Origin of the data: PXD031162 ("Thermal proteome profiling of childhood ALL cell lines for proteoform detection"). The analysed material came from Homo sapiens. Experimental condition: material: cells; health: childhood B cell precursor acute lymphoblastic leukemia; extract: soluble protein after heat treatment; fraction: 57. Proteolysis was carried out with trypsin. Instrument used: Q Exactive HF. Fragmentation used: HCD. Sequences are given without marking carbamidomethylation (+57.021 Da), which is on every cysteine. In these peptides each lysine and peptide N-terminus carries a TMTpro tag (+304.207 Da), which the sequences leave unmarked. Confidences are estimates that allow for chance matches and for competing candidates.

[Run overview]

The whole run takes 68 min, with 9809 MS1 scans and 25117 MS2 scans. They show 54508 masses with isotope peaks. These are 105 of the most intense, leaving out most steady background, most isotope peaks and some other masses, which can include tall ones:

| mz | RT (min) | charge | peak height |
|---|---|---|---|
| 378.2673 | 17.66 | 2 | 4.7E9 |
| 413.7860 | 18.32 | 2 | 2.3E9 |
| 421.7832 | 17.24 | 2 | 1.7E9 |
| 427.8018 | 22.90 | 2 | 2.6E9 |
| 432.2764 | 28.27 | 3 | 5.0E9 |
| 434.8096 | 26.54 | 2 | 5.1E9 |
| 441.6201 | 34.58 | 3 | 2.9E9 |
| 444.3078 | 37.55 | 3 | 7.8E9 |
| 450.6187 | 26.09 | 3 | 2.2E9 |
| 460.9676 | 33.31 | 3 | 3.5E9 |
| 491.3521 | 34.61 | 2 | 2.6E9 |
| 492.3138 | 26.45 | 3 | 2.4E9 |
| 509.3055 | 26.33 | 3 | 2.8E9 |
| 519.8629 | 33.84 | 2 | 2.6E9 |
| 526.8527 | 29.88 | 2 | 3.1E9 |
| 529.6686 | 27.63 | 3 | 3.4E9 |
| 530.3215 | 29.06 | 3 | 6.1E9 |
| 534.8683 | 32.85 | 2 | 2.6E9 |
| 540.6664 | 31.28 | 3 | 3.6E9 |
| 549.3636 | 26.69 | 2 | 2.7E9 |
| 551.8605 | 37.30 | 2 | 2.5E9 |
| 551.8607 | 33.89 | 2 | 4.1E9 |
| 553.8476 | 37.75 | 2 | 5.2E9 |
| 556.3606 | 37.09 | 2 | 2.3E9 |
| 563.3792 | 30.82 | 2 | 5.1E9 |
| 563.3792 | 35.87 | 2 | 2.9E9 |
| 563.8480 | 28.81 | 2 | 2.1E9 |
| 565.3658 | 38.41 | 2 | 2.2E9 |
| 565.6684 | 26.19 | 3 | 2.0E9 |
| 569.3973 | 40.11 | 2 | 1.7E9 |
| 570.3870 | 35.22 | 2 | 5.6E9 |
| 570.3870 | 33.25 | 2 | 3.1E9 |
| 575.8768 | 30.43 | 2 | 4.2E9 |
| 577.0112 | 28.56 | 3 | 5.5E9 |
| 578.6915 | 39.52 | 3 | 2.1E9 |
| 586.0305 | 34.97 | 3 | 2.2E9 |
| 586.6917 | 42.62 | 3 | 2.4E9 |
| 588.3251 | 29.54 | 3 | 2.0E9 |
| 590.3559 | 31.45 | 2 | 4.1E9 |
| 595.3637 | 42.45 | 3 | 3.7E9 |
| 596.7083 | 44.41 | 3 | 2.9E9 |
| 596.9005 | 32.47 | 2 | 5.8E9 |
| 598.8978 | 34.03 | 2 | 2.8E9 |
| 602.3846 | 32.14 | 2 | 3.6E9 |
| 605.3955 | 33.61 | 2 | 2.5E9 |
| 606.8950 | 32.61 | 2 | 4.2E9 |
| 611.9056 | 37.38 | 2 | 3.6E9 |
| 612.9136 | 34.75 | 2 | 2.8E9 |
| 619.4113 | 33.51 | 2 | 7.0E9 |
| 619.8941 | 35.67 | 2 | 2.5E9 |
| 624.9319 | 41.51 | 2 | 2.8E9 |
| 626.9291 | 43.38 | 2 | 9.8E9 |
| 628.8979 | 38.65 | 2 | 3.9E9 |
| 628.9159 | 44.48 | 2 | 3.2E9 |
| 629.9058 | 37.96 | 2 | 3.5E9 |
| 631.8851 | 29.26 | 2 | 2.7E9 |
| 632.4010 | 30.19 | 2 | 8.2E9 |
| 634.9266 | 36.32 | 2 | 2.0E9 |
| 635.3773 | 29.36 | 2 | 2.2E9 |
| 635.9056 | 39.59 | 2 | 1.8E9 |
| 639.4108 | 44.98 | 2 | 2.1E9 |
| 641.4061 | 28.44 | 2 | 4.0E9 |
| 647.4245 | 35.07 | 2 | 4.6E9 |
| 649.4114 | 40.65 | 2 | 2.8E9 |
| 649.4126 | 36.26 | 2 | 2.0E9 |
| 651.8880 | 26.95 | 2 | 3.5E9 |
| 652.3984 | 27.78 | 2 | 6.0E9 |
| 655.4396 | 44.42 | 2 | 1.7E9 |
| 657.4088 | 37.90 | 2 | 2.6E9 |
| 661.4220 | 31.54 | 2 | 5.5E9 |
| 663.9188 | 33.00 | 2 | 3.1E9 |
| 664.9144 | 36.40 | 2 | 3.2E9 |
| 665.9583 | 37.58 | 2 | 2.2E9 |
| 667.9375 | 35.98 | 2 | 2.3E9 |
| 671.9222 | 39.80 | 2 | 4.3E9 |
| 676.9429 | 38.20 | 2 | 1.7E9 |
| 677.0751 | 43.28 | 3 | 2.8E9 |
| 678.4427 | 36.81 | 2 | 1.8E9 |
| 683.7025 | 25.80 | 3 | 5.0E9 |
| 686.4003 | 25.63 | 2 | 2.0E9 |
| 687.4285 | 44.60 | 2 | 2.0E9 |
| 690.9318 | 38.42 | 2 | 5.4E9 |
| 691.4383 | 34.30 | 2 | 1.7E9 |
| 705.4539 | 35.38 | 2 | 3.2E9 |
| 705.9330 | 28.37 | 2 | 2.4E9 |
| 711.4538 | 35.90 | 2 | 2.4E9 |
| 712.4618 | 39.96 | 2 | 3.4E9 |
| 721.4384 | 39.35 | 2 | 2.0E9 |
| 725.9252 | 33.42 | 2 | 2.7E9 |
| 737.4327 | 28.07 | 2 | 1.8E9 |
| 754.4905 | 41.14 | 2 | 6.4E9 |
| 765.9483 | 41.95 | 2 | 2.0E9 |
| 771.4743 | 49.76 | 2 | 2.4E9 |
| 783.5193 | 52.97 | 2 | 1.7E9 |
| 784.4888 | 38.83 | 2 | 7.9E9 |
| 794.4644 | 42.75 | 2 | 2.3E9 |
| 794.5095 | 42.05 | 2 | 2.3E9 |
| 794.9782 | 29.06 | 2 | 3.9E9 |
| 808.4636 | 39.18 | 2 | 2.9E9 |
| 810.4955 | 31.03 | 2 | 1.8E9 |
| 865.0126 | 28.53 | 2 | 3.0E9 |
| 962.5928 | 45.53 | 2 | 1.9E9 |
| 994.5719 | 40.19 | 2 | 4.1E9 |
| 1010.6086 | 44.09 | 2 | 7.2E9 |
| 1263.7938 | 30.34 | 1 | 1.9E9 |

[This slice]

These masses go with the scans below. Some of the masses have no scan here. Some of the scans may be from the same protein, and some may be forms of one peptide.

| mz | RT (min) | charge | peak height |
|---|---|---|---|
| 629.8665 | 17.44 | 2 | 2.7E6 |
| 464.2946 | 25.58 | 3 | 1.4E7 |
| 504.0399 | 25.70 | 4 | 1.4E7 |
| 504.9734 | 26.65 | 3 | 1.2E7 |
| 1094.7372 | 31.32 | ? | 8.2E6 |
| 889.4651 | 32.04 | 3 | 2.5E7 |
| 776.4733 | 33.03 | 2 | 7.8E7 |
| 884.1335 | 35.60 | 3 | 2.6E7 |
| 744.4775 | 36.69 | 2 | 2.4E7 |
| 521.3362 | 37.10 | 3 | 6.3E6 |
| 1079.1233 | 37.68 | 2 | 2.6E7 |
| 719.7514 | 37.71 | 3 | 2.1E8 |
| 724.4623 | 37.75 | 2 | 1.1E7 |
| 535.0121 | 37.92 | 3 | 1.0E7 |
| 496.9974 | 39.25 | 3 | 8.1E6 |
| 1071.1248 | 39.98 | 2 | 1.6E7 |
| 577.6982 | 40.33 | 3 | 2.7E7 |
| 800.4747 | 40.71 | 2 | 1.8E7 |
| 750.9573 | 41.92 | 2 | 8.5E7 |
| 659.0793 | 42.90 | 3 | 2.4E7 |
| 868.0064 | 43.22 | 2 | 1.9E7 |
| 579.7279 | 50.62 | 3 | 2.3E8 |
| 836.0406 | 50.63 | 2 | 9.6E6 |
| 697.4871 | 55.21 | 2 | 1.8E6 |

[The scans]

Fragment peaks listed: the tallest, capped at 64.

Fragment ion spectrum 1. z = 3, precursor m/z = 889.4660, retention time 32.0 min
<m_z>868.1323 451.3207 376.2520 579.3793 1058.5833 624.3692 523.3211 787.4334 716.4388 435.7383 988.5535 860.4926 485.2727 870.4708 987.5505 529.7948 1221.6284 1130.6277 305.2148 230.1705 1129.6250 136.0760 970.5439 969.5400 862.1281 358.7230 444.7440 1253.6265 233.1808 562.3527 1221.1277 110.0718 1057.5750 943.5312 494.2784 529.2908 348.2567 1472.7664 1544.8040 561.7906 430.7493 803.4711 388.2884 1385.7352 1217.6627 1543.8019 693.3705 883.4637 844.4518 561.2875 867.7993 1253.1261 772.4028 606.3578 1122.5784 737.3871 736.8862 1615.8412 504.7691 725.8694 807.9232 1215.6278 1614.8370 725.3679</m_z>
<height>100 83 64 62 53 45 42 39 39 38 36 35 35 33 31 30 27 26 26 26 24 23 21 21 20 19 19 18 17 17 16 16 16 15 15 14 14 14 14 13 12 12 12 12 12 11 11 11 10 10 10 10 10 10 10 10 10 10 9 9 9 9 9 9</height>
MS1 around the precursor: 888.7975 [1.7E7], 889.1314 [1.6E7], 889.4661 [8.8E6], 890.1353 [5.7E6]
Likeliest peptide: AFTYTVAASGGGGVNM(ox)GSHQK at M+2, probability 99%
From: Gamma-adducin (ADD3, Q9UEY8)
Identified fragments:
- y1, 451.3207
- y2, 579.3793
- y3, 716.4388
- y3²⁺, 358.7230
- y4, 803.4711
- y5, 860.4926
- y5²⁺, 430.7493
- y7²⁺, 561.2875
- b1, 376.2520
- b2, 523.3211
- b3, 624.3692
- b4, 787.4334
- b6, 987.5505
- b7, 1058.5833
- b8, 1129.6250
- b14, 1543.8019
- y2-NH3, 562.3527
- y6-CH4SO, 943.5312
- y7-CH4SO, 1057.5750
- y7-CH4SO²⁺, 529.2908
- b3-H2O, 606.3578
- b5-H2O, 870.4708
- b6-H2O, 969.5400
- a1, 348.2567
- imm(H), 110.0718
- imm(Y), 136.0760
- intact tag, 305.2148
- y7-CH4SO²⁺ 13C, 529.7948
- y7²⁺ 13C, 561.7906
- b6-H2O 13C, 970.5439
- b6 13C, 988.5535
- b8 13C, 1130.6277
- b14 13C, 1544.8040

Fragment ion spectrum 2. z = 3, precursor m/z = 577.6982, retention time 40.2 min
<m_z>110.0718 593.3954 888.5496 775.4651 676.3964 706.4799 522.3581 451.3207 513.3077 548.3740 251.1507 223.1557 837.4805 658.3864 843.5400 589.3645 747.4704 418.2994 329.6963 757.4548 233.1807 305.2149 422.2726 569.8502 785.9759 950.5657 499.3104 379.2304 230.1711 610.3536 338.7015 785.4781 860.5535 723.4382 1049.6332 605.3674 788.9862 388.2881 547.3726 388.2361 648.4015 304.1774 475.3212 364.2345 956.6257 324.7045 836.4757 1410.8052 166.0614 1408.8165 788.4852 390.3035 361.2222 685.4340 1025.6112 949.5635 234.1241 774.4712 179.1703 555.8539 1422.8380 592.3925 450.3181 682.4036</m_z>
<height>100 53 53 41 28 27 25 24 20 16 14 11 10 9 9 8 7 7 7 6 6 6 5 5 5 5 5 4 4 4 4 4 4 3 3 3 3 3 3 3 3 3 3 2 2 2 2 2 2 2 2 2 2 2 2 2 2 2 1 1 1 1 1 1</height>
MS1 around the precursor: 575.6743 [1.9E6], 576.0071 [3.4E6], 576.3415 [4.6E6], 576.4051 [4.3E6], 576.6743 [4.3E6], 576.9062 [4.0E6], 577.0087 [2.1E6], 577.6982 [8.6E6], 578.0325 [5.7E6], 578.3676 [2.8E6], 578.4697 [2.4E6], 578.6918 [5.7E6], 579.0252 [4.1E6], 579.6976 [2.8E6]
Likeliest peptide: LGNSVLHLAAK, probability 99%
From: Nuclear factor NF-kappa-B p105 subunit (NFKB1, P19838)
Identified fragments:
- y1, 451.3207
- y2, 522.3581
- y3, 593.3954
- y4, 706.4799
- y5, 843.5400
- y5²⁺, 422.2726
- y6, 956.6257
- b1, 418.2994
- b2, 475.3212
- b3, 589.3645
- b4, 676.3964
- b5, 775.4651
- b6, 888.5496
- b7, 1025.6112
- b7²⁺, 513.3077
- b8²⁺, 569.8502
- b9²⁺, 605.3674
- b4-H2O, 658.3864
- b5-H2O, 757.4548
- a1, 390.3035
- a4, 648.4015
- a5, 747.4704
- a6, 860.5535
- int. LH-CO, 223.1557
- int. LH, 251.1507
- int. LHL, 364.2345
- imm(H), 110.0718
- intact tag, 305.2149

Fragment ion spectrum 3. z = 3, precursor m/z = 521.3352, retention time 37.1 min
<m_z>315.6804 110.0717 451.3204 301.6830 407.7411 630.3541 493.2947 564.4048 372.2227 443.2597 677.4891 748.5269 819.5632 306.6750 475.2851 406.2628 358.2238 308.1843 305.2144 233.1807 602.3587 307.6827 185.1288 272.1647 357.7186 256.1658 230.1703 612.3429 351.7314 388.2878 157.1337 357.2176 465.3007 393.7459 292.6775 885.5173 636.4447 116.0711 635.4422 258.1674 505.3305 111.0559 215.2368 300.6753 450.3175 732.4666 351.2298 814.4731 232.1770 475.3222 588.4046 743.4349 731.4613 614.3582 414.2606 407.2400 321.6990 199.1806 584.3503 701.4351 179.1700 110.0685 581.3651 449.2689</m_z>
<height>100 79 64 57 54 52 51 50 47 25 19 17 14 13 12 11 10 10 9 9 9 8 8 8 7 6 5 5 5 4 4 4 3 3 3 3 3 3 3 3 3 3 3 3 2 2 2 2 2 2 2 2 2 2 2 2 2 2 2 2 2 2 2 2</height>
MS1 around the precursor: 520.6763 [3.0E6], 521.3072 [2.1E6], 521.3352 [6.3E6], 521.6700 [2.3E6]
Likeliest peptide: TSHLAALLK, probability 99%
From: 28S rRNA (cytosine-C(5))-methyltransferase (NSUN5, Q96P11) (or a close relative)
Identified fragments:
- y1, 451.3204
- y2, 564.4048
- y3, 677.4891
- y4, 748.5269
- y5, 819.5632
- b1, 406.2628
- b2, 493.2947
- b3, 630.3541
- b3²⁺, 315.6804
- b4, 743.4349
- b4²⁺, 372.2227
- b5, 814.4731
- b5²⁺, 407.7411
- b6, 885.5173
- b6²⁺, 443.2597
- b2-H2O, 475.2851
- b3-H2O, 612.3429
- b3-H2O²⁺, 306.6750
- a2, 465.3007
- a3, 602.3587
- int. LA-CO, 157.1337
- int. LA, 185.1288
- int. LAA, 256.1658
- imm(H), 110.0717
- intact tag, 305.2144

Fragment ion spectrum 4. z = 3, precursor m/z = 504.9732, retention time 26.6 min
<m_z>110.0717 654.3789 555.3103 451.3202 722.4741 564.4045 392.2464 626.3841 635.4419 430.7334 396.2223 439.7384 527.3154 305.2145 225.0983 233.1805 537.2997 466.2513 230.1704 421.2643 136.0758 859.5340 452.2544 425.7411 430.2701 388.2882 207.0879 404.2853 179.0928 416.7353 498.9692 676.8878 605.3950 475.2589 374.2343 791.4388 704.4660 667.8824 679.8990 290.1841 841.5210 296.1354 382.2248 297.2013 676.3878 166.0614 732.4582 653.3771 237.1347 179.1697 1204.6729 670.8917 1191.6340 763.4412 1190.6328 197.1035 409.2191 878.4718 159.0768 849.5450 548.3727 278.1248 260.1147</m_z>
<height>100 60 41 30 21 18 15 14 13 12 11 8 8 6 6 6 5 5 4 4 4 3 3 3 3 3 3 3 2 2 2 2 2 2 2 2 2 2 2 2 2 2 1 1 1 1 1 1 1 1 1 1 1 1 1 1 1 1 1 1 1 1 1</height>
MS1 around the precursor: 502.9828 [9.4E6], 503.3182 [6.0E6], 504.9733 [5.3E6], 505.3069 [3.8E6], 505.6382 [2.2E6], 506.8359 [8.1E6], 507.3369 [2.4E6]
Likeliest peptide: SYVHSALK, probability 99%
From: Ubiquitin carboxyl-terminal hydrolase 8 (USP8, P40818)
Identified fragments:
- y1, 451.3202
- y2, 564.4045
- y3, 635.4419
- y4, 722.4741
- y5, 859.5340
- y5²⁺, 430.2701
- b1, 392.2464
- b2, 555.3103
- b3, 654.3789
- b4, 791.4388
- b4²⁺, 396.2223
- b5, 878.4718
- b5²⁺, 439.7384
- b6²⁺, 475.2589
- y4-H2O, 704.4660
- y5-H2O, 841.5210
- y5-H2O²⁺, 421.2643
- b2-H2O, 537.2997
- b5-H2O²⁺, 430.7334
- b6-H2O²⁺, 466.2513
- a2, 527.3154
- a3, 626.3841
- a4, 763.4412
- parent-H2O³⁺, 498.9692
- int. SA, 159.0768
- int. HS-CO, 197.1035
- int. HS-H2O, 207.0879
- int. HS, 225.0983
- int. VH, 237.1347
- int. HSA-H2O, 278.1248
- int. HSA, 296.1354
- int. HSAL, 409.2191
- imm(H), 110.0717
- imm(Y), 136.0758
- intact tag, 305.2145

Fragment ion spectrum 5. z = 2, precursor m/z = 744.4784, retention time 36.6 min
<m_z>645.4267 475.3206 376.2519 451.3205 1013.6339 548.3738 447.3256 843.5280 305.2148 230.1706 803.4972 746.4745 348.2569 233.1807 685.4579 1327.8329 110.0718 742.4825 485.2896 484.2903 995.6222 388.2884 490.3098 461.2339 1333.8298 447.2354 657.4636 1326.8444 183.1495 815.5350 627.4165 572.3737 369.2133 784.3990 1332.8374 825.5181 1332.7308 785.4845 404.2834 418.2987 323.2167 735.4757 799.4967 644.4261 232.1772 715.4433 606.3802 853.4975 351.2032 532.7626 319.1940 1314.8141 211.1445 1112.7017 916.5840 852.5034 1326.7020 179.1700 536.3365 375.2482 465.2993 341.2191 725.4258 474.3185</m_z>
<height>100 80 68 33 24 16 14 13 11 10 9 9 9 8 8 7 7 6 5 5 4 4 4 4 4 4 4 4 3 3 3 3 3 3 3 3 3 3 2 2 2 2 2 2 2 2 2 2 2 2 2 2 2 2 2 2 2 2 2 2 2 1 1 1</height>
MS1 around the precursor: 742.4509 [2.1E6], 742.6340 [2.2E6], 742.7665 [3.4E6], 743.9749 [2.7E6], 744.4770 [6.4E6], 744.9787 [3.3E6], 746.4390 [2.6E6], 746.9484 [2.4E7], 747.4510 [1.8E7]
Likeliest peptide: AVPIGTPPK, probability 99%
From: Protein PAT1 homolog 1 (PATL1, Q86TB9)
Identified fragments:
- y1, 451.3205
- y2, 548.3738
- y3, 645.4267
- y4, 746.4745
- y5, 803.4972
- y6, 916.5840
- y7, 1013.6339
- y8, 1112.7017
- b1, 376.2519
- b2, 475.3206
- b3, 572.3737
- b4, 685.4579
- b5, 742.4825
- b6, 843.5280
- y3-H2O, 627.4165
- y5-H2O, 785.4845
- y7-H2O, 995.6222
- b6-H2O, 825.5181
- a1, 348.2569
- a2, 447.3256
- a4, 657.4636
- a6, 815.5350
- parent-H2O²⁺, 735.4757
- int. PI-CO, 183.1495
- int. PI, 211.1445
- int. PIGT, 369.2133
- intact tag, 305.2148

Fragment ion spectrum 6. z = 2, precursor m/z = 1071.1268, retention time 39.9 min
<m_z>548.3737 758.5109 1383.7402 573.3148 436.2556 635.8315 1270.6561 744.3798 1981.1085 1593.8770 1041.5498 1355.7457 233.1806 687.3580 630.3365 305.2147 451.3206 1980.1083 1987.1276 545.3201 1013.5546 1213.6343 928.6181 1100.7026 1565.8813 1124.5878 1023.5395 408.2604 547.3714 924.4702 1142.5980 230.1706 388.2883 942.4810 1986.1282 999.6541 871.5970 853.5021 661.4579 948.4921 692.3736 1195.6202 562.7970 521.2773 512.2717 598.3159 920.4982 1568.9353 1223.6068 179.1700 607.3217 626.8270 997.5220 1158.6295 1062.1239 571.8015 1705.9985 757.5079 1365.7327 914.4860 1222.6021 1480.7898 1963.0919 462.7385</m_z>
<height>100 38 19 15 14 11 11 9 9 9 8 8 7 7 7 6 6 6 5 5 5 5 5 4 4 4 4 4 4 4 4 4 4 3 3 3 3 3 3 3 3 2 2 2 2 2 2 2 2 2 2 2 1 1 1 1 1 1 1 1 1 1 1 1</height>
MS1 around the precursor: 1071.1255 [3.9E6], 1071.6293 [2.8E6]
Likeliest peptide: MHGGGPTVTAGLPLPK, probability 99%
From: C-1-tetrahydrofolate synthase, cytoplasmic (MTHFD1, P11586)
Identified fragments:
- y1, 451.3206
- y2, 548.3737
- y3, 661.4579
- y4, 758.5109
- y5, 871.5970
- y6, 928.6181
- y7, 999.6541
- y8, 1100.7026
- y14, 1568.9353
- y15, 1705.9985
- y15²⁺, 853.5021
- b1, 436.2556
- b2, 573.3148
- b3, 630.3365
- b4, 687.3580
- b5, 744.3798
- b7, 942.4810
- b8, 1041.5498
- b8²⁺, 521.2773
- b9, 1142.5980
- b9²⁺, 571.8015
- b10, 1213.6343
- b10²⁺, 607.3217
- b11, 1270.6561
- b11²⁺, 635.8315
- b12, 1383.7402
- b12²⁺, 692.3736
- b13, 1480.7898
- b14, 1593.8770
- b7-H2O, 924.4702
- b8-H2O, 1023.5395
- b8-H2O²⁺, 512.2717
- b9-H2O, 1124.5878
- b9-H2O²⁺, 562.7970
- b10-H2O, 1195.6202
- b10-H2O²⁺, 598.3159
- b11-H2O²⁺, 626.8270
- b12-H2O, 1365.7327
- a1, 408.2604
- a2, 545.3201
- a7, 914.4860
- a8, 1013.5546
- a12, 1355.7457
- a14, 1565.8813
- parent-H2O²⁺, 1062.1239
- intact tag, 305.2147

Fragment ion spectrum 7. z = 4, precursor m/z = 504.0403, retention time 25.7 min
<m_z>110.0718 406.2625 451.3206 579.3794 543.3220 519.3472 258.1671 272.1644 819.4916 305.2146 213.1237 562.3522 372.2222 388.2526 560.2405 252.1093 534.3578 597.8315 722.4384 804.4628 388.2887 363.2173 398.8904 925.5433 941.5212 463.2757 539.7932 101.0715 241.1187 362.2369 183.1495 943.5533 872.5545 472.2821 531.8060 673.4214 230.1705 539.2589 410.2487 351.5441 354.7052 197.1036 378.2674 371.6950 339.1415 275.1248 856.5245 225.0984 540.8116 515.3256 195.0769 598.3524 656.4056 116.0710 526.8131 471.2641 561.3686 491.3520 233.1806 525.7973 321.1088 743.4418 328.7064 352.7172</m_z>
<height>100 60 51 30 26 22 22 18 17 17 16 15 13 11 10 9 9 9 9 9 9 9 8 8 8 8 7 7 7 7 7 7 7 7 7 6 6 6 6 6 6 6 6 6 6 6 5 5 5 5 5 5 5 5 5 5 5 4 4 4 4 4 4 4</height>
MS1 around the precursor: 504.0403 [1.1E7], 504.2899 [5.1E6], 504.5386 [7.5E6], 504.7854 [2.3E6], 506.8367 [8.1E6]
Likeliest peptide: THLSLSHNPE(me)QK, probability 90%
From: C-1-tetrahydrofolate synthase, cytoplasmic (MTHFD1, P11586)
Identified fragments:
- y1, 451.3206
- y2, 579.3794
- y3, 722.4384
- y4, 819.4916
- y4²⁺, 410.2487
- b1, 406.2625
- b2, 543.3220
- b2²⁺, 272.1644
- b3, 656.4056
- b3²⁺, 328.7064
- b4, 743.4418
- b4²⁺, 372.2222
- b5, 856.5245
- b6, 943.5533
- b6²⁺, 472.2821
- b7²⁺, 540.8116
- b8²⁺, 597.8315
- b8³⁺, 398.8904
- y2-H2O, 561.3686
- y2-NH3, 562.3522
- y3-H2O²⁺, 352.7172
- b4-H2O²⁺, 363.2173
- b6-H2O, 925.5433
- b6-H2O²⁺, 463.2757
- b7-H2O²⁺, 531.8060
- a1, 378.2674
- a2, 515.3256
- int. SH-CO, 197.1036
- int. PE(me)-CO, 213.1237
- int. SH, 225.0984
- int. PE(me), 241.1187
- int. HN, 252.1093
- int. SHN, 339.1415
- imm(Q), 101.0715
- imm(H), 110.0718
- intact tag, 305.2146

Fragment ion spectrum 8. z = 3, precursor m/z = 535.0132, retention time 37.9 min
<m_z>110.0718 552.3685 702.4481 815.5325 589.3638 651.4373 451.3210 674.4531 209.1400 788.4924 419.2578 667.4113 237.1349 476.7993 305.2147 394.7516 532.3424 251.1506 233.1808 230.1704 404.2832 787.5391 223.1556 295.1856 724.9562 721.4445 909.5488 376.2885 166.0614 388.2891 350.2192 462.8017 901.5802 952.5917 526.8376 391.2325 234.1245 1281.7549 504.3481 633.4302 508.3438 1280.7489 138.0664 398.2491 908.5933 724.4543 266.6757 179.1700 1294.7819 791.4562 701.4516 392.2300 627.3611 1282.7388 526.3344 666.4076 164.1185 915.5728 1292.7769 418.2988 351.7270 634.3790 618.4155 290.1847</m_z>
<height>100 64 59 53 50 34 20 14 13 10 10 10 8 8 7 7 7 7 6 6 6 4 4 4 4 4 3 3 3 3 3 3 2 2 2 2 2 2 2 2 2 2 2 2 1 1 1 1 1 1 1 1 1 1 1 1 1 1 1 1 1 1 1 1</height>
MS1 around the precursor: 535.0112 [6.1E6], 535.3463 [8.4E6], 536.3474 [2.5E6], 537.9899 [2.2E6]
Likeliest peptide: NLGILHVTK, probability 99%
From: Nuclear factor NF-kappa-B p105 subunit (NFKB1, P19838)
Identified fragments:
- y1, 451.3210
- y2, 552.3685
- y3, 651.4373
- y4, 788.4924
- y4²⁺, 394.7516
- y5, 901.5802
- b1, 419.2578
- b2, 532.3424
- b3, 589.3638
- b4, 702.4481
- b5, 815.5325
- b6, 952.5917
- b6²⁺, 476.7993
- b7²⁺, 526.3344
- y3-H2O, 633.4302
- a2, 504.3481
- a4, 674.4531
- a5, 787.5391
- int. HV-CO, 209.1400
- int. LH-CO, 223.1556
- int. HV, 237.1349
- int. LH, 251.1506
- int. LHV, 350.2192
- imm(H), 110.0718
- intact tag, 305.2147

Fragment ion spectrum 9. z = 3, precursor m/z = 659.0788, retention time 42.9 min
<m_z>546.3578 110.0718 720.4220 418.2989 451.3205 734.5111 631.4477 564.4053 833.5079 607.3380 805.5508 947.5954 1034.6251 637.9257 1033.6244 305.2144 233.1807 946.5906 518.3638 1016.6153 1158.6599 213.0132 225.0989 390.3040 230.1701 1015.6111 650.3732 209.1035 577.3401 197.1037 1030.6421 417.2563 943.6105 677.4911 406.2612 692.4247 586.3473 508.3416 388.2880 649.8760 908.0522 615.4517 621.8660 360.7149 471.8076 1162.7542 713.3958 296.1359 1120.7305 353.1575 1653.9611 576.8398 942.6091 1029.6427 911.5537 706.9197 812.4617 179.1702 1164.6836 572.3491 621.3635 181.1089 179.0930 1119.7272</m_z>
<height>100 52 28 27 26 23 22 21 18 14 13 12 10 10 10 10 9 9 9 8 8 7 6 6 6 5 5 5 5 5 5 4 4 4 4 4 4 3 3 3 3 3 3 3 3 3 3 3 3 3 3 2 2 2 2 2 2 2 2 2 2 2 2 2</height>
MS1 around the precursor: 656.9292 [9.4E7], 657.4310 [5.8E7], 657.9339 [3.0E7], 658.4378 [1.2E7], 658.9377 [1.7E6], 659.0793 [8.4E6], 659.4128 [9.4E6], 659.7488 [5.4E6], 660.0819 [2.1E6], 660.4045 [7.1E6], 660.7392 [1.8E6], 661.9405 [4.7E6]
Likeliest peptide: TSNLLLSHAGILK, probability 99%
From: Cyclin-dependent kinase 11A (CDK11A, Q9UQ88) (or a close relative)
Identified fragments:
- y1, 451.3205
- y2, 564.4053
- y3, 677.4911
- y4, 734.5111
- y5, 805.5508
- y6, 942.6091
- y6²⁺, 471.8076
- y7, 1029.6427
- b1, 406.2612
- b3, 607.3380
- b4, 720.4220
- b5, 833.5079
- b6, 946.5906
- b7, 1033.6244
- b9²⁺, 621.3635
- b10²⁺, 649.8760
- b7-H2O, 1015.6111
- b8-H2O²⁺, 576.8398
- a4, 692.4247
- int. HA-CO, 181.1089
- int. SH-CO, 197.1037
- int. HA, 209.1035
- int. SH, 225.0989
- int. SHA, 296.1359
- int. SHAG, 353.1575
- imm(H), 110.0718
- intact tag, 305.2144
- b9²⁺ 13C, 621.8660
- b7 13C, 1034.6251

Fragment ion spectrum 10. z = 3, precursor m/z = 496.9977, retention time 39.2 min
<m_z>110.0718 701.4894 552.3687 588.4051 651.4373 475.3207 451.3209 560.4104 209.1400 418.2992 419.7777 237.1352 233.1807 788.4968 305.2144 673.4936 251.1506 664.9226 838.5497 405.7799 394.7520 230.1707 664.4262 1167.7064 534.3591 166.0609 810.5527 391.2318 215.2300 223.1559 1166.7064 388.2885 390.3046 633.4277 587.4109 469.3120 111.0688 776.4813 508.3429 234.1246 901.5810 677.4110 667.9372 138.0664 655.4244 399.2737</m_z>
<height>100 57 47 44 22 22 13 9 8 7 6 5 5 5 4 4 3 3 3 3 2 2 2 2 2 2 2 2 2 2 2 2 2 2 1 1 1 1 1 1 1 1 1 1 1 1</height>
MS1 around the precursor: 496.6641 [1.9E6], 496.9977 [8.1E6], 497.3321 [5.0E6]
Relative to scan 8, the neutral mass is about 114.05 Da lighter. The peaks in common include scan 8's y1, y2, y3, y4, y4²⁺ and y5. Moved by the same mass: that scan's b2 to 418.2992 (b1 here), b3 to 475.3207 (b2 here), b4 to 588.4051 (b3 here), b5 to 701.4894 (b4 here), b6 to 838.5497 (b5 here).
Likeliest peptide: LGILHVTK, probability 99%
From: Nuclear factor NF-kappa-B p105 subunit (NFKB1, P19838)
Identified fragments:
- y1, 451.3209
- y2, 552.3687
- y3, 651.4373
- y4, 788.4968
- y4²⁺, 394.7520
- y5, 901.5810
- b1, 418.2992
- b2, 475.3207
- b3, 588.4051
- b4, 701.4894
- b5, 838.5497
- b5²⁺, 419.7777
- b6²⁺, 469.3120
- y2-H2O, 534.3591
- y3-H2O, 633.4277
- a1, 390.3046
- a3, 560.4104
- a4, 673.4936
- a5, 810.5527
- int. HV-CO, 209.1400
- int. LH-CO, 223.1559
- int. HV, 237.1352
- int. LH, 251.1506
- imm(H), 110.0718
- intact tag, 305.2144

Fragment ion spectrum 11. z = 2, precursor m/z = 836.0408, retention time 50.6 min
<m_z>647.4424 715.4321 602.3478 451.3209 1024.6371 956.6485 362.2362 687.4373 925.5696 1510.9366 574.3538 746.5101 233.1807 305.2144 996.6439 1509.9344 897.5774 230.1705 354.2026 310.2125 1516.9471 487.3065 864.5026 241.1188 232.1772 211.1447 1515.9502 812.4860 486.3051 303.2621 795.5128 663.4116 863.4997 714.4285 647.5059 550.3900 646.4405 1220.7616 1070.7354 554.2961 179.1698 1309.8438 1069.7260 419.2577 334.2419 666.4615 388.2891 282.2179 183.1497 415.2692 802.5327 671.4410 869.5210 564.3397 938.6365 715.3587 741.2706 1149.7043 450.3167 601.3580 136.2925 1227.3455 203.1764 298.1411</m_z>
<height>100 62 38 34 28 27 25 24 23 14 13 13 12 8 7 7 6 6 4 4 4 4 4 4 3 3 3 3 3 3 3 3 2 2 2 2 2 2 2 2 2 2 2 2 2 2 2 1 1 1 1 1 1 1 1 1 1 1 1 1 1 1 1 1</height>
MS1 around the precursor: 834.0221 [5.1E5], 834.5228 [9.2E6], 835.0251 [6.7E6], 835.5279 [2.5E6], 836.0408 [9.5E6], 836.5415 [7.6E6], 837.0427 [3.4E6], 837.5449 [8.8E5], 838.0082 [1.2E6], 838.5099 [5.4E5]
Likeliest peptide: GPE(me)LPLVPVK, probability 90%
From: U5 small nuclear ribonucleoprotein 40 kDa protein (SNRNP40, Q96DI7)
Identified fragments:
- y1, 451.3209
- y2, 550.3900
- y3, 647.4424
- y4, 746.5101
- y6, 956.6485
- y7, 1069.7260
- y9, 1309.8438
- b1, 362.2362
- b3, 602.3478
- b4, 715.4321
- b5, 812.4860
- b6, 925.5696
- b7, 1024.6371
- b9, 1220.7616
- a1, 334.2419
- a3, 574.3538
- a4, 687.4373
- a6, 897.5774
- a7, 996.6439
- int. LP-CO, 183.1497
- int. LP, 211.1447
- int. PE(me), 241.1188
- int. PLV, 310.2125
- int. PE(me)L, 354.2026
- int. PE(me)LPL, 564.3397
- int. PE(me)LPLV, 663.4116
- intact tag, 305.2144
- y7 13C, 1070.7354

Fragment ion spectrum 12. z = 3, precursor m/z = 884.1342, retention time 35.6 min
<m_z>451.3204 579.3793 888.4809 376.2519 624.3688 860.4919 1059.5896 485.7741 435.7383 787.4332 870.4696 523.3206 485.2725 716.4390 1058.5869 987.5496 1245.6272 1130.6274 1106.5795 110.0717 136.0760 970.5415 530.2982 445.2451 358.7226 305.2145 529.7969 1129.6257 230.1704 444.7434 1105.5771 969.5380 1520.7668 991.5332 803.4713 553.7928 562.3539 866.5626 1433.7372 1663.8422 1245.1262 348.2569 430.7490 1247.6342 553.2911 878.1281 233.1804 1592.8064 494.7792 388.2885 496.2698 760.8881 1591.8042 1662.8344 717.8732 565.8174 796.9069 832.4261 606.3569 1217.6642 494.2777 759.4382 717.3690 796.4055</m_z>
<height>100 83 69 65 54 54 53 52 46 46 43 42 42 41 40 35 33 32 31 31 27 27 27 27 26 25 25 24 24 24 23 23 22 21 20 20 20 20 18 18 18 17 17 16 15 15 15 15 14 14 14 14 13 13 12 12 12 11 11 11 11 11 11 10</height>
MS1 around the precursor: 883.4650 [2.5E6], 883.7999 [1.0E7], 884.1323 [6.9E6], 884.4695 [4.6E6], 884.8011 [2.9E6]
Likeliest peptide: AFTYTVAASGGGGVNMGSHQK at M+2, probability 98%
From: Gamma-adducin (ADD3, Q9UEY8)
Identified fragments:
- y1, 451.3204
- y2, 579.3793
- y3, 716.4390
- y3²⁺, 358.7226
- y4, 803.4713
- y5, 860.4919
- y5²⁺, 430.7490
- y6, 991.5332
- y6²⁺, 496.2698
- y7, 1105.5771
- y7²⁺, 553.2911
- b1, 376.2519
- b2, 523.3206
- b3, 624.3688
- b4, 787.4332
- b5, 888.4809
- b6, 987.5496
- b7, 1058.5869
- b8, 1129.6257
- y2-NH3, 562.3539
- b3-H2O, 606.3569
- b5-H2O, 870.4696
- b6-H2O, 969.5380
- a1, 348.2569
- a4, 759.4382
- imm(H), 110.0717
- imm(Y), 136.0760
- intact tag, 305.2145
- y7²⁺ 13C, 553.7928
- b6-H2O 13C, 970.5415
- b7 13C, 1059.5896
- y7 13C, 1106.5795
- b8 13C, 1130.6274

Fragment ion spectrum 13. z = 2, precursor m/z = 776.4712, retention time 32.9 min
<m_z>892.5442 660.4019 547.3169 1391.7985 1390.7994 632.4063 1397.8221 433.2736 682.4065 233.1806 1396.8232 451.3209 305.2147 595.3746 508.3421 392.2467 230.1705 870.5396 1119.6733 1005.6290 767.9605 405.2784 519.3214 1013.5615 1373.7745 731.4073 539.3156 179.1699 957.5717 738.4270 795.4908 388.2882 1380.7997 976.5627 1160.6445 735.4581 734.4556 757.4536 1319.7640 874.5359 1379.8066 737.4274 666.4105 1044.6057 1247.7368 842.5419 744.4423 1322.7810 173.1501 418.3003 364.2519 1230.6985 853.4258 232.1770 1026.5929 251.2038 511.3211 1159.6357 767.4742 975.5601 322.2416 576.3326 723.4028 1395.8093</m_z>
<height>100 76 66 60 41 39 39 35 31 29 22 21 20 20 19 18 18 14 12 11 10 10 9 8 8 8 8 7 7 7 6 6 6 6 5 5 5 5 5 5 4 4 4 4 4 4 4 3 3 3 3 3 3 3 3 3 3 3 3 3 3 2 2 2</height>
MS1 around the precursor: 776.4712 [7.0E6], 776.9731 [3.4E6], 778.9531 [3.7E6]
Likeliest peptide: QNLPLSSGK, probability 99%
From: 3-mercaptopyruvate sulfurtransferase (MPST, P25325)
Identified fragments:
- y1, 451.3209
- y2, 508.3421
- y3, 595.3746
- y4, 682.4065
- y5, 795.4908
- y6, 892.5442
- y7, 1005.6290
- y8, 1119.6733
- b1, 433.2736
- b2, 547.3169
- b3, 660.4019
- b4, 757.4536
- b5, 870.5396
- b6, 957.5717
- b7, 1044.6057
- y6-H2O, 874.5359
- b7-H2O, 1026.5929
- a1, 405.2784
- a2, 519.3214
- a3, 632.4063
- a5, 842.5419
- parent-H2O²⁺, 767.4742
- parent-NH3²⁺, 767.9605
- intact tag, 305.2147

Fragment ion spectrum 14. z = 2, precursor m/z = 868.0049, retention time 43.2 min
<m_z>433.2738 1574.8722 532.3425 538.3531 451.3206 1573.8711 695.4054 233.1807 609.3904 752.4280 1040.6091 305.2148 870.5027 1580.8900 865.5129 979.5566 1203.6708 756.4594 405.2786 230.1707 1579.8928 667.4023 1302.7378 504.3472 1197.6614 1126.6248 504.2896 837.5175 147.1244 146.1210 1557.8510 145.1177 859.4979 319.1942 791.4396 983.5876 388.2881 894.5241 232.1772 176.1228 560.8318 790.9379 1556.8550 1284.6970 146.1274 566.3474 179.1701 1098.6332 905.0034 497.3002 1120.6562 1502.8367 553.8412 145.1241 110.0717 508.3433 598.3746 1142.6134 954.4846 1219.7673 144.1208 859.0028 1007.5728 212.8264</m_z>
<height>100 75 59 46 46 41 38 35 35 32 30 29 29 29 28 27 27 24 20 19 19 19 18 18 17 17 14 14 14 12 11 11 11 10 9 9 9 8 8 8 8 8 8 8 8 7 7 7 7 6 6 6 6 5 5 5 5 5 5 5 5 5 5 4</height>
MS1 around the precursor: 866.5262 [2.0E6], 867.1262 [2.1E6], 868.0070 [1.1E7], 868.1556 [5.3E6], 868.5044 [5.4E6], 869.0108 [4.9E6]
Likeliest peptide: QVYGLNFASK, probability 99%
From: Ena/VASP-like protein (EVL, Q9UI08)
Identified fragments:
- y1, 451.3206
- y2, 538.3531
- y3, 609.3904
- y4, 756.4594
- y5, 870.5027
- y6, 983.5876
- y7, 1040.6091
- y8, 1203.6708
- y9, 1302.7378
- b1, 433.2738
- b2, 532.3425
- b3, 695.4054
- b4, 752.4280
- b5, 865.5129
- b6, 979.5566
- b7, 1126.6248
- b8, 1197.6614
- b9, 1284.6970
- a1, 405.2786
- a2, 504.3472
- a5, 837.5175
- a7, 1098.6332
- parent-H2O²⁺, 859.0028
- parent-NH3²⁺, 859.4979
- intact tag, 305.2148

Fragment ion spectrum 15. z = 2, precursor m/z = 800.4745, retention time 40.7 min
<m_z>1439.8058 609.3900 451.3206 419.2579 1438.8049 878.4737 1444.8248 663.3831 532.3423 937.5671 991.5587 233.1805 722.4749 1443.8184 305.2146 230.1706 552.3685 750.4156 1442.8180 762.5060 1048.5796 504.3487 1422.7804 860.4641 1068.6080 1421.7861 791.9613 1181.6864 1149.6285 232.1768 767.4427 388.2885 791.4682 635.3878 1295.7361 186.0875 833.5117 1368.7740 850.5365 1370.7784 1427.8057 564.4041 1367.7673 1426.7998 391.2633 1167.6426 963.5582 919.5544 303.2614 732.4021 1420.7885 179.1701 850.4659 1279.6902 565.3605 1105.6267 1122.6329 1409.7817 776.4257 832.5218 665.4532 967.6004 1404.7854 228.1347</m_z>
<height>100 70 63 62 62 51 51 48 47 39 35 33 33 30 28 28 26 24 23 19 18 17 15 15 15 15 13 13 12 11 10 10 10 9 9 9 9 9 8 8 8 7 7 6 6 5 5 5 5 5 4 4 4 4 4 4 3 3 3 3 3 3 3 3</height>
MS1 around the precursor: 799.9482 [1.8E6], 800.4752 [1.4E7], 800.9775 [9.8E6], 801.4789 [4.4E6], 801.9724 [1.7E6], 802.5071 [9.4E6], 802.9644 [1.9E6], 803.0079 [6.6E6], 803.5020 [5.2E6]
Likeliest peptide: NLMSQLGTK, probability 99%
From: Syntaxin-12 (STX12, Q86Y82)
Identified fragments:
- y1, 451.3206
- y2, 552.3685
- y3, 609.3900
- y4, 722.4749
- y5, 850.5365
- y6, 937.5671
- y7, 1068.6080
- y8, 1181.6864
- b1, 419.2579
- b2, 532.3423
- b3, 663.3831
- b4, 750.4156
- b5, 878.4737
- b6, 991.5587
- b7, 1048.5796
- b8, 1149.6285
- y5-H2O, 832.5218
- y5-NH3, 833.5117
- y6-H2O, 919.5544
- b4-H2O, 732.4021
- b5-H2O, 860.4641
- a1, 391.2633
- a2, 504.3487
- a3, 635.3878
- a6, 963.5582
- parent-H2O²⁺, 791.4682
- parent-NH3²⁺, 791.9613
- intact tag, 305.2146

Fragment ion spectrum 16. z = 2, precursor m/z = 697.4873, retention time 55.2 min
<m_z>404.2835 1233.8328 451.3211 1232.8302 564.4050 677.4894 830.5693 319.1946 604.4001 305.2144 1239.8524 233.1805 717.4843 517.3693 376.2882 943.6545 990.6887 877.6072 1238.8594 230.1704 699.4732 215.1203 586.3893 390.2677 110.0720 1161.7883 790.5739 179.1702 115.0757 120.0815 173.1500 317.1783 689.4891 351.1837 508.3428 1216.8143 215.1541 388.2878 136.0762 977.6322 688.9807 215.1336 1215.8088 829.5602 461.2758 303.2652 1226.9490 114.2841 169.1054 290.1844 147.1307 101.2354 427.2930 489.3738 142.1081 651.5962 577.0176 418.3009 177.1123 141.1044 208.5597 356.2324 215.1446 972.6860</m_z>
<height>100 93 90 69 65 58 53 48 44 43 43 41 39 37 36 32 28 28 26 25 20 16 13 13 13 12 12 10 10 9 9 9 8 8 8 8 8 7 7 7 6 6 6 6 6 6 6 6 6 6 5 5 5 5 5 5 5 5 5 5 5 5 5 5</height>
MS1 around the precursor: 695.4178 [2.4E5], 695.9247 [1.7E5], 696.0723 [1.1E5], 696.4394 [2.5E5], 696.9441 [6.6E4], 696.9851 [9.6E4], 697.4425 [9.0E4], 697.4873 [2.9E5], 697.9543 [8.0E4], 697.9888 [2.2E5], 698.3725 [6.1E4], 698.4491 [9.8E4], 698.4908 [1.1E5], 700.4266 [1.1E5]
Likeliest peptide: VLSILLK, probability 95%
From: Nuclear factor NF-kappa-B p105 subunit (NFKB1, P19838) (or a close relative)
Identified fragments:
- y1, 451.3211
- y2, 564.4050
- y3, 677.4894
- y4, 790.5739
- y5, 877.6072
- y6, 990.6887
- b1, 404.2835
- b2, 517.3693
- b3, 604.4001
- b4, 717.4843
- b5, 830.5693
- b6, 943.6545
- y6-H2O, 972.6860
- b3-H2O, 586.3893
- b4-H2O, 699.4732
- a1, 376.2882
- a2, 489.3738
- a4, 689.4891
- int. LSIL, 427.2930
- intact tag, 305.2144

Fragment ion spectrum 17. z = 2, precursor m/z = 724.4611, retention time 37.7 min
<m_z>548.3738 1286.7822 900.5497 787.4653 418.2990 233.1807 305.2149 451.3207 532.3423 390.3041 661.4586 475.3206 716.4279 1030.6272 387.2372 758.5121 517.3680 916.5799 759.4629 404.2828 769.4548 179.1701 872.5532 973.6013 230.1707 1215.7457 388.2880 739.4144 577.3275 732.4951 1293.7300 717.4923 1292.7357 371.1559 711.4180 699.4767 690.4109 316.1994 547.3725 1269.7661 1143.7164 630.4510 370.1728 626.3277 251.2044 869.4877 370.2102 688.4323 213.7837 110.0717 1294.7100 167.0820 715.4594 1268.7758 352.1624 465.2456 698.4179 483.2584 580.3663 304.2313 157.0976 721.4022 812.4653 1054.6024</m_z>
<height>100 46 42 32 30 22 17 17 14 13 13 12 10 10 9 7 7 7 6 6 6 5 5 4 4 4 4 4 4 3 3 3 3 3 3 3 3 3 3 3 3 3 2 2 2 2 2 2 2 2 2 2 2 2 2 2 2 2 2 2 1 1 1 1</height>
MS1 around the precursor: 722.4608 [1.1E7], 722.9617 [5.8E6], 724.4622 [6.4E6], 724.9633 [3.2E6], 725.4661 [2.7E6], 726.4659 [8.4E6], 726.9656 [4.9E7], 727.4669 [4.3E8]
Likeliest peptide: LGGPSALPK, probability 99%
From: Leucine-rich repeat-containing protein 58 (LRRC58, Q96CX6)
Identified fragments:
- y1, 451.3207
- y2, 548.3738
- y3, 661.4586
- y4, 732.4951
- y6, 916.5799
- y7, 973.6013
- y8, 1030.6272
- b1, 418.2990
- b2, 475.3206
- b3, 532.3423
- b5, 716.4279
- b6, 787.4653
- b7, 900.5497
- b5-H2O, 698.4179
- b6-H2O, 769.4548
- a1, 390.3041
- a5, 688.4323
- a7, 872.5532
- parent-H2O²⁺, 715.4594
- intact tag, 305.2149

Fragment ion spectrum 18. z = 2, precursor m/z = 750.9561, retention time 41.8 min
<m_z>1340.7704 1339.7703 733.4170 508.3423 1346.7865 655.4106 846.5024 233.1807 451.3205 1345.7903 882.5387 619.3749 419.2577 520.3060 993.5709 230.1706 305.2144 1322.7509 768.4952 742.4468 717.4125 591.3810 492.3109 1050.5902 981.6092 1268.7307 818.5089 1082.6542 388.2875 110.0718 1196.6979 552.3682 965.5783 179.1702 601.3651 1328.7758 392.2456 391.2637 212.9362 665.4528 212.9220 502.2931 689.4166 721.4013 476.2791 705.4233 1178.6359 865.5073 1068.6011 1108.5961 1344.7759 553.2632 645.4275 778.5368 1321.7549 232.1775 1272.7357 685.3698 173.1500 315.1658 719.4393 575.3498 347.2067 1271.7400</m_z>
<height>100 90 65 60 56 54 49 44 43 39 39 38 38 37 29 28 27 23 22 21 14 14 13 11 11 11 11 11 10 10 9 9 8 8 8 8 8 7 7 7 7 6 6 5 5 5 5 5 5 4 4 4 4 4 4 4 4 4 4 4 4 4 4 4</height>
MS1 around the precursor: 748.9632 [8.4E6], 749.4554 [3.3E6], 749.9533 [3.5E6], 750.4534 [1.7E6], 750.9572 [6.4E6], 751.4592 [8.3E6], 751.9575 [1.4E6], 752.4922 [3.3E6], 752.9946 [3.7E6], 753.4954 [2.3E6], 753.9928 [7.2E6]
Likeliest peptide: NTVNLFGK, probability 99%
From: Nuclear factor NF-kappa-B p105 subunit (NFKB1, P19838)
Identified fragments:
- y1, 451.3205
- y2, 508.3423
- y3, 655.4106
- y4, 768.4952
- y5, 882.5387
- y6, 981.6092
- y7, 1082.6542
- b1, 419.2577
- b2, 520.3060
- b3, 619.3749
- b4, 733.4170
- b5, 846.5024
- b6, 993.5709
- b7, 1050.5902
- y5-NH3, 865.5073
- b2-H2O, 502.2931
- b3-H2O, 601.3651
- a1, 391.2637
- a2, 492.3109
- a3, 591.3810
- a4, 705.4233
- a5, 818.5089
- a6, 965.5783
- parent-NH3²⁺, 742.4468
- int. TVN, 315.1658
- intact tag, 305.2144

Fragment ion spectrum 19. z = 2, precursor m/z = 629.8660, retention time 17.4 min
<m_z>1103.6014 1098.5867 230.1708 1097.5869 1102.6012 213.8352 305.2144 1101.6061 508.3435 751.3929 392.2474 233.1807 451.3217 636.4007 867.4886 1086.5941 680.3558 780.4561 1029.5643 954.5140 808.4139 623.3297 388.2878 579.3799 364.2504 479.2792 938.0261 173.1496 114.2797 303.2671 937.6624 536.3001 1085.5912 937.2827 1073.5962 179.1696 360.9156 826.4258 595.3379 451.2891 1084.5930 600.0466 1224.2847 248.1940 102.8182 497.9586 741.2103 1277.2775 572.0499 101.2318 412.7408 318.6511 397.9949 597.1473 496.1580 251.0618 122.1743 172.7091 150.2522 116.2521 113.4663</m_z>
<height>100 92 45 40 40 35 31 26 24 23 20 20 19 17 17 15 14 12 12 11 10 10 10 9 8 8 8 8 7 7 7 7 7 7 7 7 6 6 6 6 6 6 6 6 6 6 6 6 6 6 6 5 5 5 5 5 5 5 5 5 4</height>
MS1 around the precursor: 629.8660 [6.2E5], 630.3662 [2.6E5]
Likeliest peptide: SSGSGAGK, probability 99%
From: Prefoldin subunit 2 (PFDN2, Q9UHV9)
Identified fragments:
- y1, 451.3217
- y2, 508.3435
- y3, 579.3799
- y4, 636.4007
- y6, 780.4561
- y7, 867.4886
- b1, 392.2474
- b2, 479.2792
- b3, 536.3001
- b4, 623.3297
- b5, 680.3558
- b6, 751.3929
- b7, 808.4139
- a1, 364.2504
- a2, 451.2891
- a4, 595.3379
- intact tag, 305.2144

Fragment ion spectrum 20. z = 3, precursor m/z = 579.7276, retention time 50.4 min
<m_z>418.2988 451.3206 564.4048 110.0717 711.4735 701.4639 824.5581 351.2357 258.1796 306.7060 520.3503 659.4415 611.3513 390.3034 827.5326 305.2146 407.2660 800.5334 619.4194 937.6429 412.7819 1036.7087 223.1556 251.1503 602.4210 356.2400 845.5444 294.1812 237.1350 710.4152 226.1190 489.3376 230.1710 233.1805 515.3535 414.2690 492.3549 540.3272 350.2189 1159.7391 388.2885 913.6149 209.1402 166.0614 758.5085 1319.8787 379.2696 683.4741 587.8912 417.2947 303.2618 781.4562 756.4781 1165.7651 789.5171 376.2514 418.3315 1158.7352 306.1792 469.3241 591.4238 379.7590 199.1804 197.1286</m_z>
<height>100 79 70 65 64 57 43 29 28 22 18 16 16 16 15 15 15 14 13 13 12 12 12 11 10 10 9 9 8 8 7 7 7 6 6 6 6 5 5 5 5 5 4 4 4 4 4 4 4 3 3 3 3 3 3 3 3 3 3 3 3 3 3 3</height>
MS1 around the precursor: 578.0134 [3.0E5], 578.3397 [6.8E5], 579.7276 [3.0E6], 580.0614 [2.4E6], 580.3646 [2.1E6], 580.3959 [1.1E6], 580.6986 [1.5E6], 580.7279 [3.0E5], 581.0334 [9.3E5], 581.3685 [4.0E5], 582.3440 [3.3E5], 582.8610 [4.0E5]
Likeliest peptide: LPPVLLVHLK, probability 99%
From: Ubiquitin carboxyl-terminal hydrolase 8 (USP8, P40818)
Identified fragments:
- y1, 451.3206
- y2, 564.4048
- y3, 701.4639
- y3²⁺, 351.2357
- y4, 800.5334
- y5, 913.6149
- y9, 1319.8787
- b1, 418.2988
- b2, 515.3535
- b4, 711.4735
- b5, 824.5581
- b6, 937.6429
- b7, 1036.7087
- a1, 390.3034
- a4, 683.4741
- int. PV, 197.1286
- int. VH-CO, 209.1402
- int. HL-CO, 223.1556
- int. VH, 237.1350
- int. HL, 251.1503
- int. PPV, 294.1812
- int. LVH, 350.2189
- int. PPVL, 407.2660
- int. PPVLL, 520.3503
- int. PPVLLV, 619.4194
- imm(H), 110.0717
- intact tag, 305.2146

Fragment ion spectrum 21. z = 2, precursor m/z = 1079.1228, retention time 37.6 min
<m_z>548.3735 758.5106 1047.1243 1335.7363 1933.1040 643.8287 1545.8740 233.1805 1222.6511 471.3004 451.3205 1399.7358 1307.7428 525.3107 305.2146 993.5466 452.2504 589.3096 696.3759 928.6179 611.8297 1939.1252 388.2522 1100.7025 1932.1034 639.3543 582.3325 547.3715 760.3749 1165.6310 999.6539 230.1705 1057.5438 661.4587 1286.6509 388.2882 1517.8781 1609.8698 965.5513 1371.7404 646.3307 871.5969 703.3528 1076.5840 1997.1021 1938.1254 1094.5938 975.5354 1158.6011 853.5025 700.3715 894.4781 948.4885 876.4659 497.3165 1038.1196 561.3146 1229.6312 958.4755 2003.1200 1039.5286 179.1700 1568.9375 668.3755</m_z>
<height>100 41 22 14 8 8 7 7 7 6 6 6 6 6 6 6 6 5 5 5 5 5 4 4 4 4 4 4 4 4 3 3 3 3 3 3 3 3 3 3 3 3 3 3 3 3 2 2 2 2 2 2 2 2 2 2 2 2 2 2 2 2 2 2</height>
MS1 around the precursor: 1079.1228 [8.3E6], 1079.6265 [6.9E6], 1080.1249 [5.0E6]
Compared with scan 6, the neutral mass is about 15.99 Da heavier. The peaks in common include scan 6's y3, y4, y5, y6, y7, y8, y14 and y15²⁺. Shifted by that mass: scan 6's b1 to 452.2504, b2 to 589.3096, b3 to 646.3307, b4 to 703.3528, b5 to 760.3749.
Likeliest peptide: M(ox)HGGGPTVTAGLPLPK, probability 99%
From: C-1-tetrahydrofolate synthase, cytoplasmic (MTHFD1, P11586)
Identified fragments:
- y1, 451.3205
- y2, 548.3735
- y3, 661.4587
- y4, 758.5106
- y5, 871.5969
- y6, 928.6179
- y7, 999.6539
- y8, 1100.7025
- y14, 1568.9375
- y15²⁺, 853.5025
- b1, 452.2504
- b2, 589.3096
- b3, 646.3307
- b4, 703.3528
- b5, 760.3749
- b7, 958.4755
- b8, 1057.5438
- b9, 1158.6011
- b10, 1229.6312
- b11, 1286.6509
- b11²⁺, 643.8287
- b12, 1399.7358
- b12²⁺, 700.3715
- b14, 1609.8698
- b2-CH4SO, 525.3107
- b3-CH4SO, 582.3325
- b4-CH4SO, 639.3543
- b5-CH4SO, 696.3759
- b7-CH4SO, 894.4781
- b8-CH4SO, 993.5466
- b8-H2O, 1039.5286
- b9-CH4SO, 1094.5938
- b10-CH4SO, 1165.6310
- b11-CH4SO, 1222.6511
- b12-CH4SO, 1335.7363
- b14-CH4SO, 1545.8740
- a2, 561.3146
- a12, 1371.7404
- parent-CH4SO²⁺, 1047.1243
- intact tag, 305.2146

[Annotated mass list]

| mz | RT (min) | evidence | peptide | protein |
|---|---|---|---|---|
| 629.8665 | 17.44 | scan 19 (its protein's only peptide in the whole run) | SSGSGAGK | PFDN2 (rests on one peptide) |
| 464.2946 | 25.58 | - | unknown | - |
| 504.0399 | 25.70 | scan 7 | THLSLSHNPE(me)QK | MTHFD1 |
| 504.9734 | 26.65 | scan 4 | SYVHSALK | USP8 |
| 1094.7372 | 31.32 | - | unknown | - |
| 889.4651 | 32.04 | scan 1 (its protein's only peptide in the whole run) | AFTYTVAASGGGGVNM(ox)GSHQK at M+2 | ADD3 (rests on one peptide) |
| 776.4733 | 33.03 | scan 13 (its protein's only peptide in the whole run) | QNLPLSSGK | MPST (rests on one peptide) |
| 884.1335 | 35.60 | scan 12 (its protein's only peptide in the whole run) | AFTYTVAASGGGGVNMGSHQK at M+2 | ADD3 (rests on one peptide) |
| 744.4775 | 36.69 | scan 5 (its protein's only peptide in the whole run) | AVPIGTPPK | PATL1 (rests on one peptide) |
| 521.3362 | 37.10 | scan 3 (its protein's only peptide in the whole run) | TSHLAALLK | NSUN5 (or a close relative) (rests on one peptide) |
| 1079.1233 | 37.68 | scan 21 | M(ox)HGGGPTVTAGLPLPK | MTHFD1 |
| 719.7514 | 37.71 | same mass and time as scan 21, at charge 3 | M(ox)HGGGPTVTAGLPLPK | MTHFD1 |
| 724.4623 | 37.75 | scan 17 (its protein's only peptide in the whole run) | LGGPSALPK | LRRC58 (rests on one peptide) |
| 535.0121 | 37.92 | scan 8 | NLGILHVTK | NFKB1 |
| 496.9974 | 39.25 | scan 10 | LGILHVTK | NFKB1 |
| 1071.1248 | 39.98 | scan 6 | MHGGGPTVTAGLPLPK | MTHFD1 |
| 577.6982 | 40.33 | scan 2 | LGNSVLHLAAK | NFKB1 |
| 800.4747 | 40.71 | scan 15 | NLMSQLGTK | STX12 |
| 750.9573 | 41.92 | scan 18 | NTVNLFGK | NFKB1 |
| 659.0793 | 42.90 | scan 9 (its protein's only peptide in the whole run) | TSNLLLSHAGILK | CDK11A (or a close relative) (rests on one peptide) |
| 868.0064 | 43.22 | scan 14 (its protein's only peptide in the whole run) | QVYGLNFASK | EVL (rests on one peptide) |
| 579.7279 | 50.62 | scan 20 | LPPVLLVHLK | USP8 |
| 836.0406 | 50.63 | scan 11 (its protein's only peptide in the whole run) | GPE(me)LPLVPVK | SNRNP40 (rests on one peptide) |
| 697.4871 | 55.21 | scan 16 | VLSILLK | NFKB1 (or a close relative) |

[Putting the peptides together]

- Scans 2, 8, 10, 16 and 18: 5 peptides of Nuclear factor NF-kappa-B p105 subunit (NFKB1, P19838). These scans cover residues 138-146, 453-460, 614-624 and 630-636 of its 968 residues. 1 of the peptides could also come from a close relative.
- Scans 4 and 20: 2 peptides of Ubiquitin carboxyl-terminal hydrolase 8 (USP8, P40818). These scans cover residues 35-42 and 1003-1012 of its 1118 residues.
- Scans 6, 7 and 21: 2 peptides of C-1-tetrahydrofolate synthase, cytoplasmic (MTHFD1, P11586). These scans cover residues 706-721 and 867-878 of its 935 residues.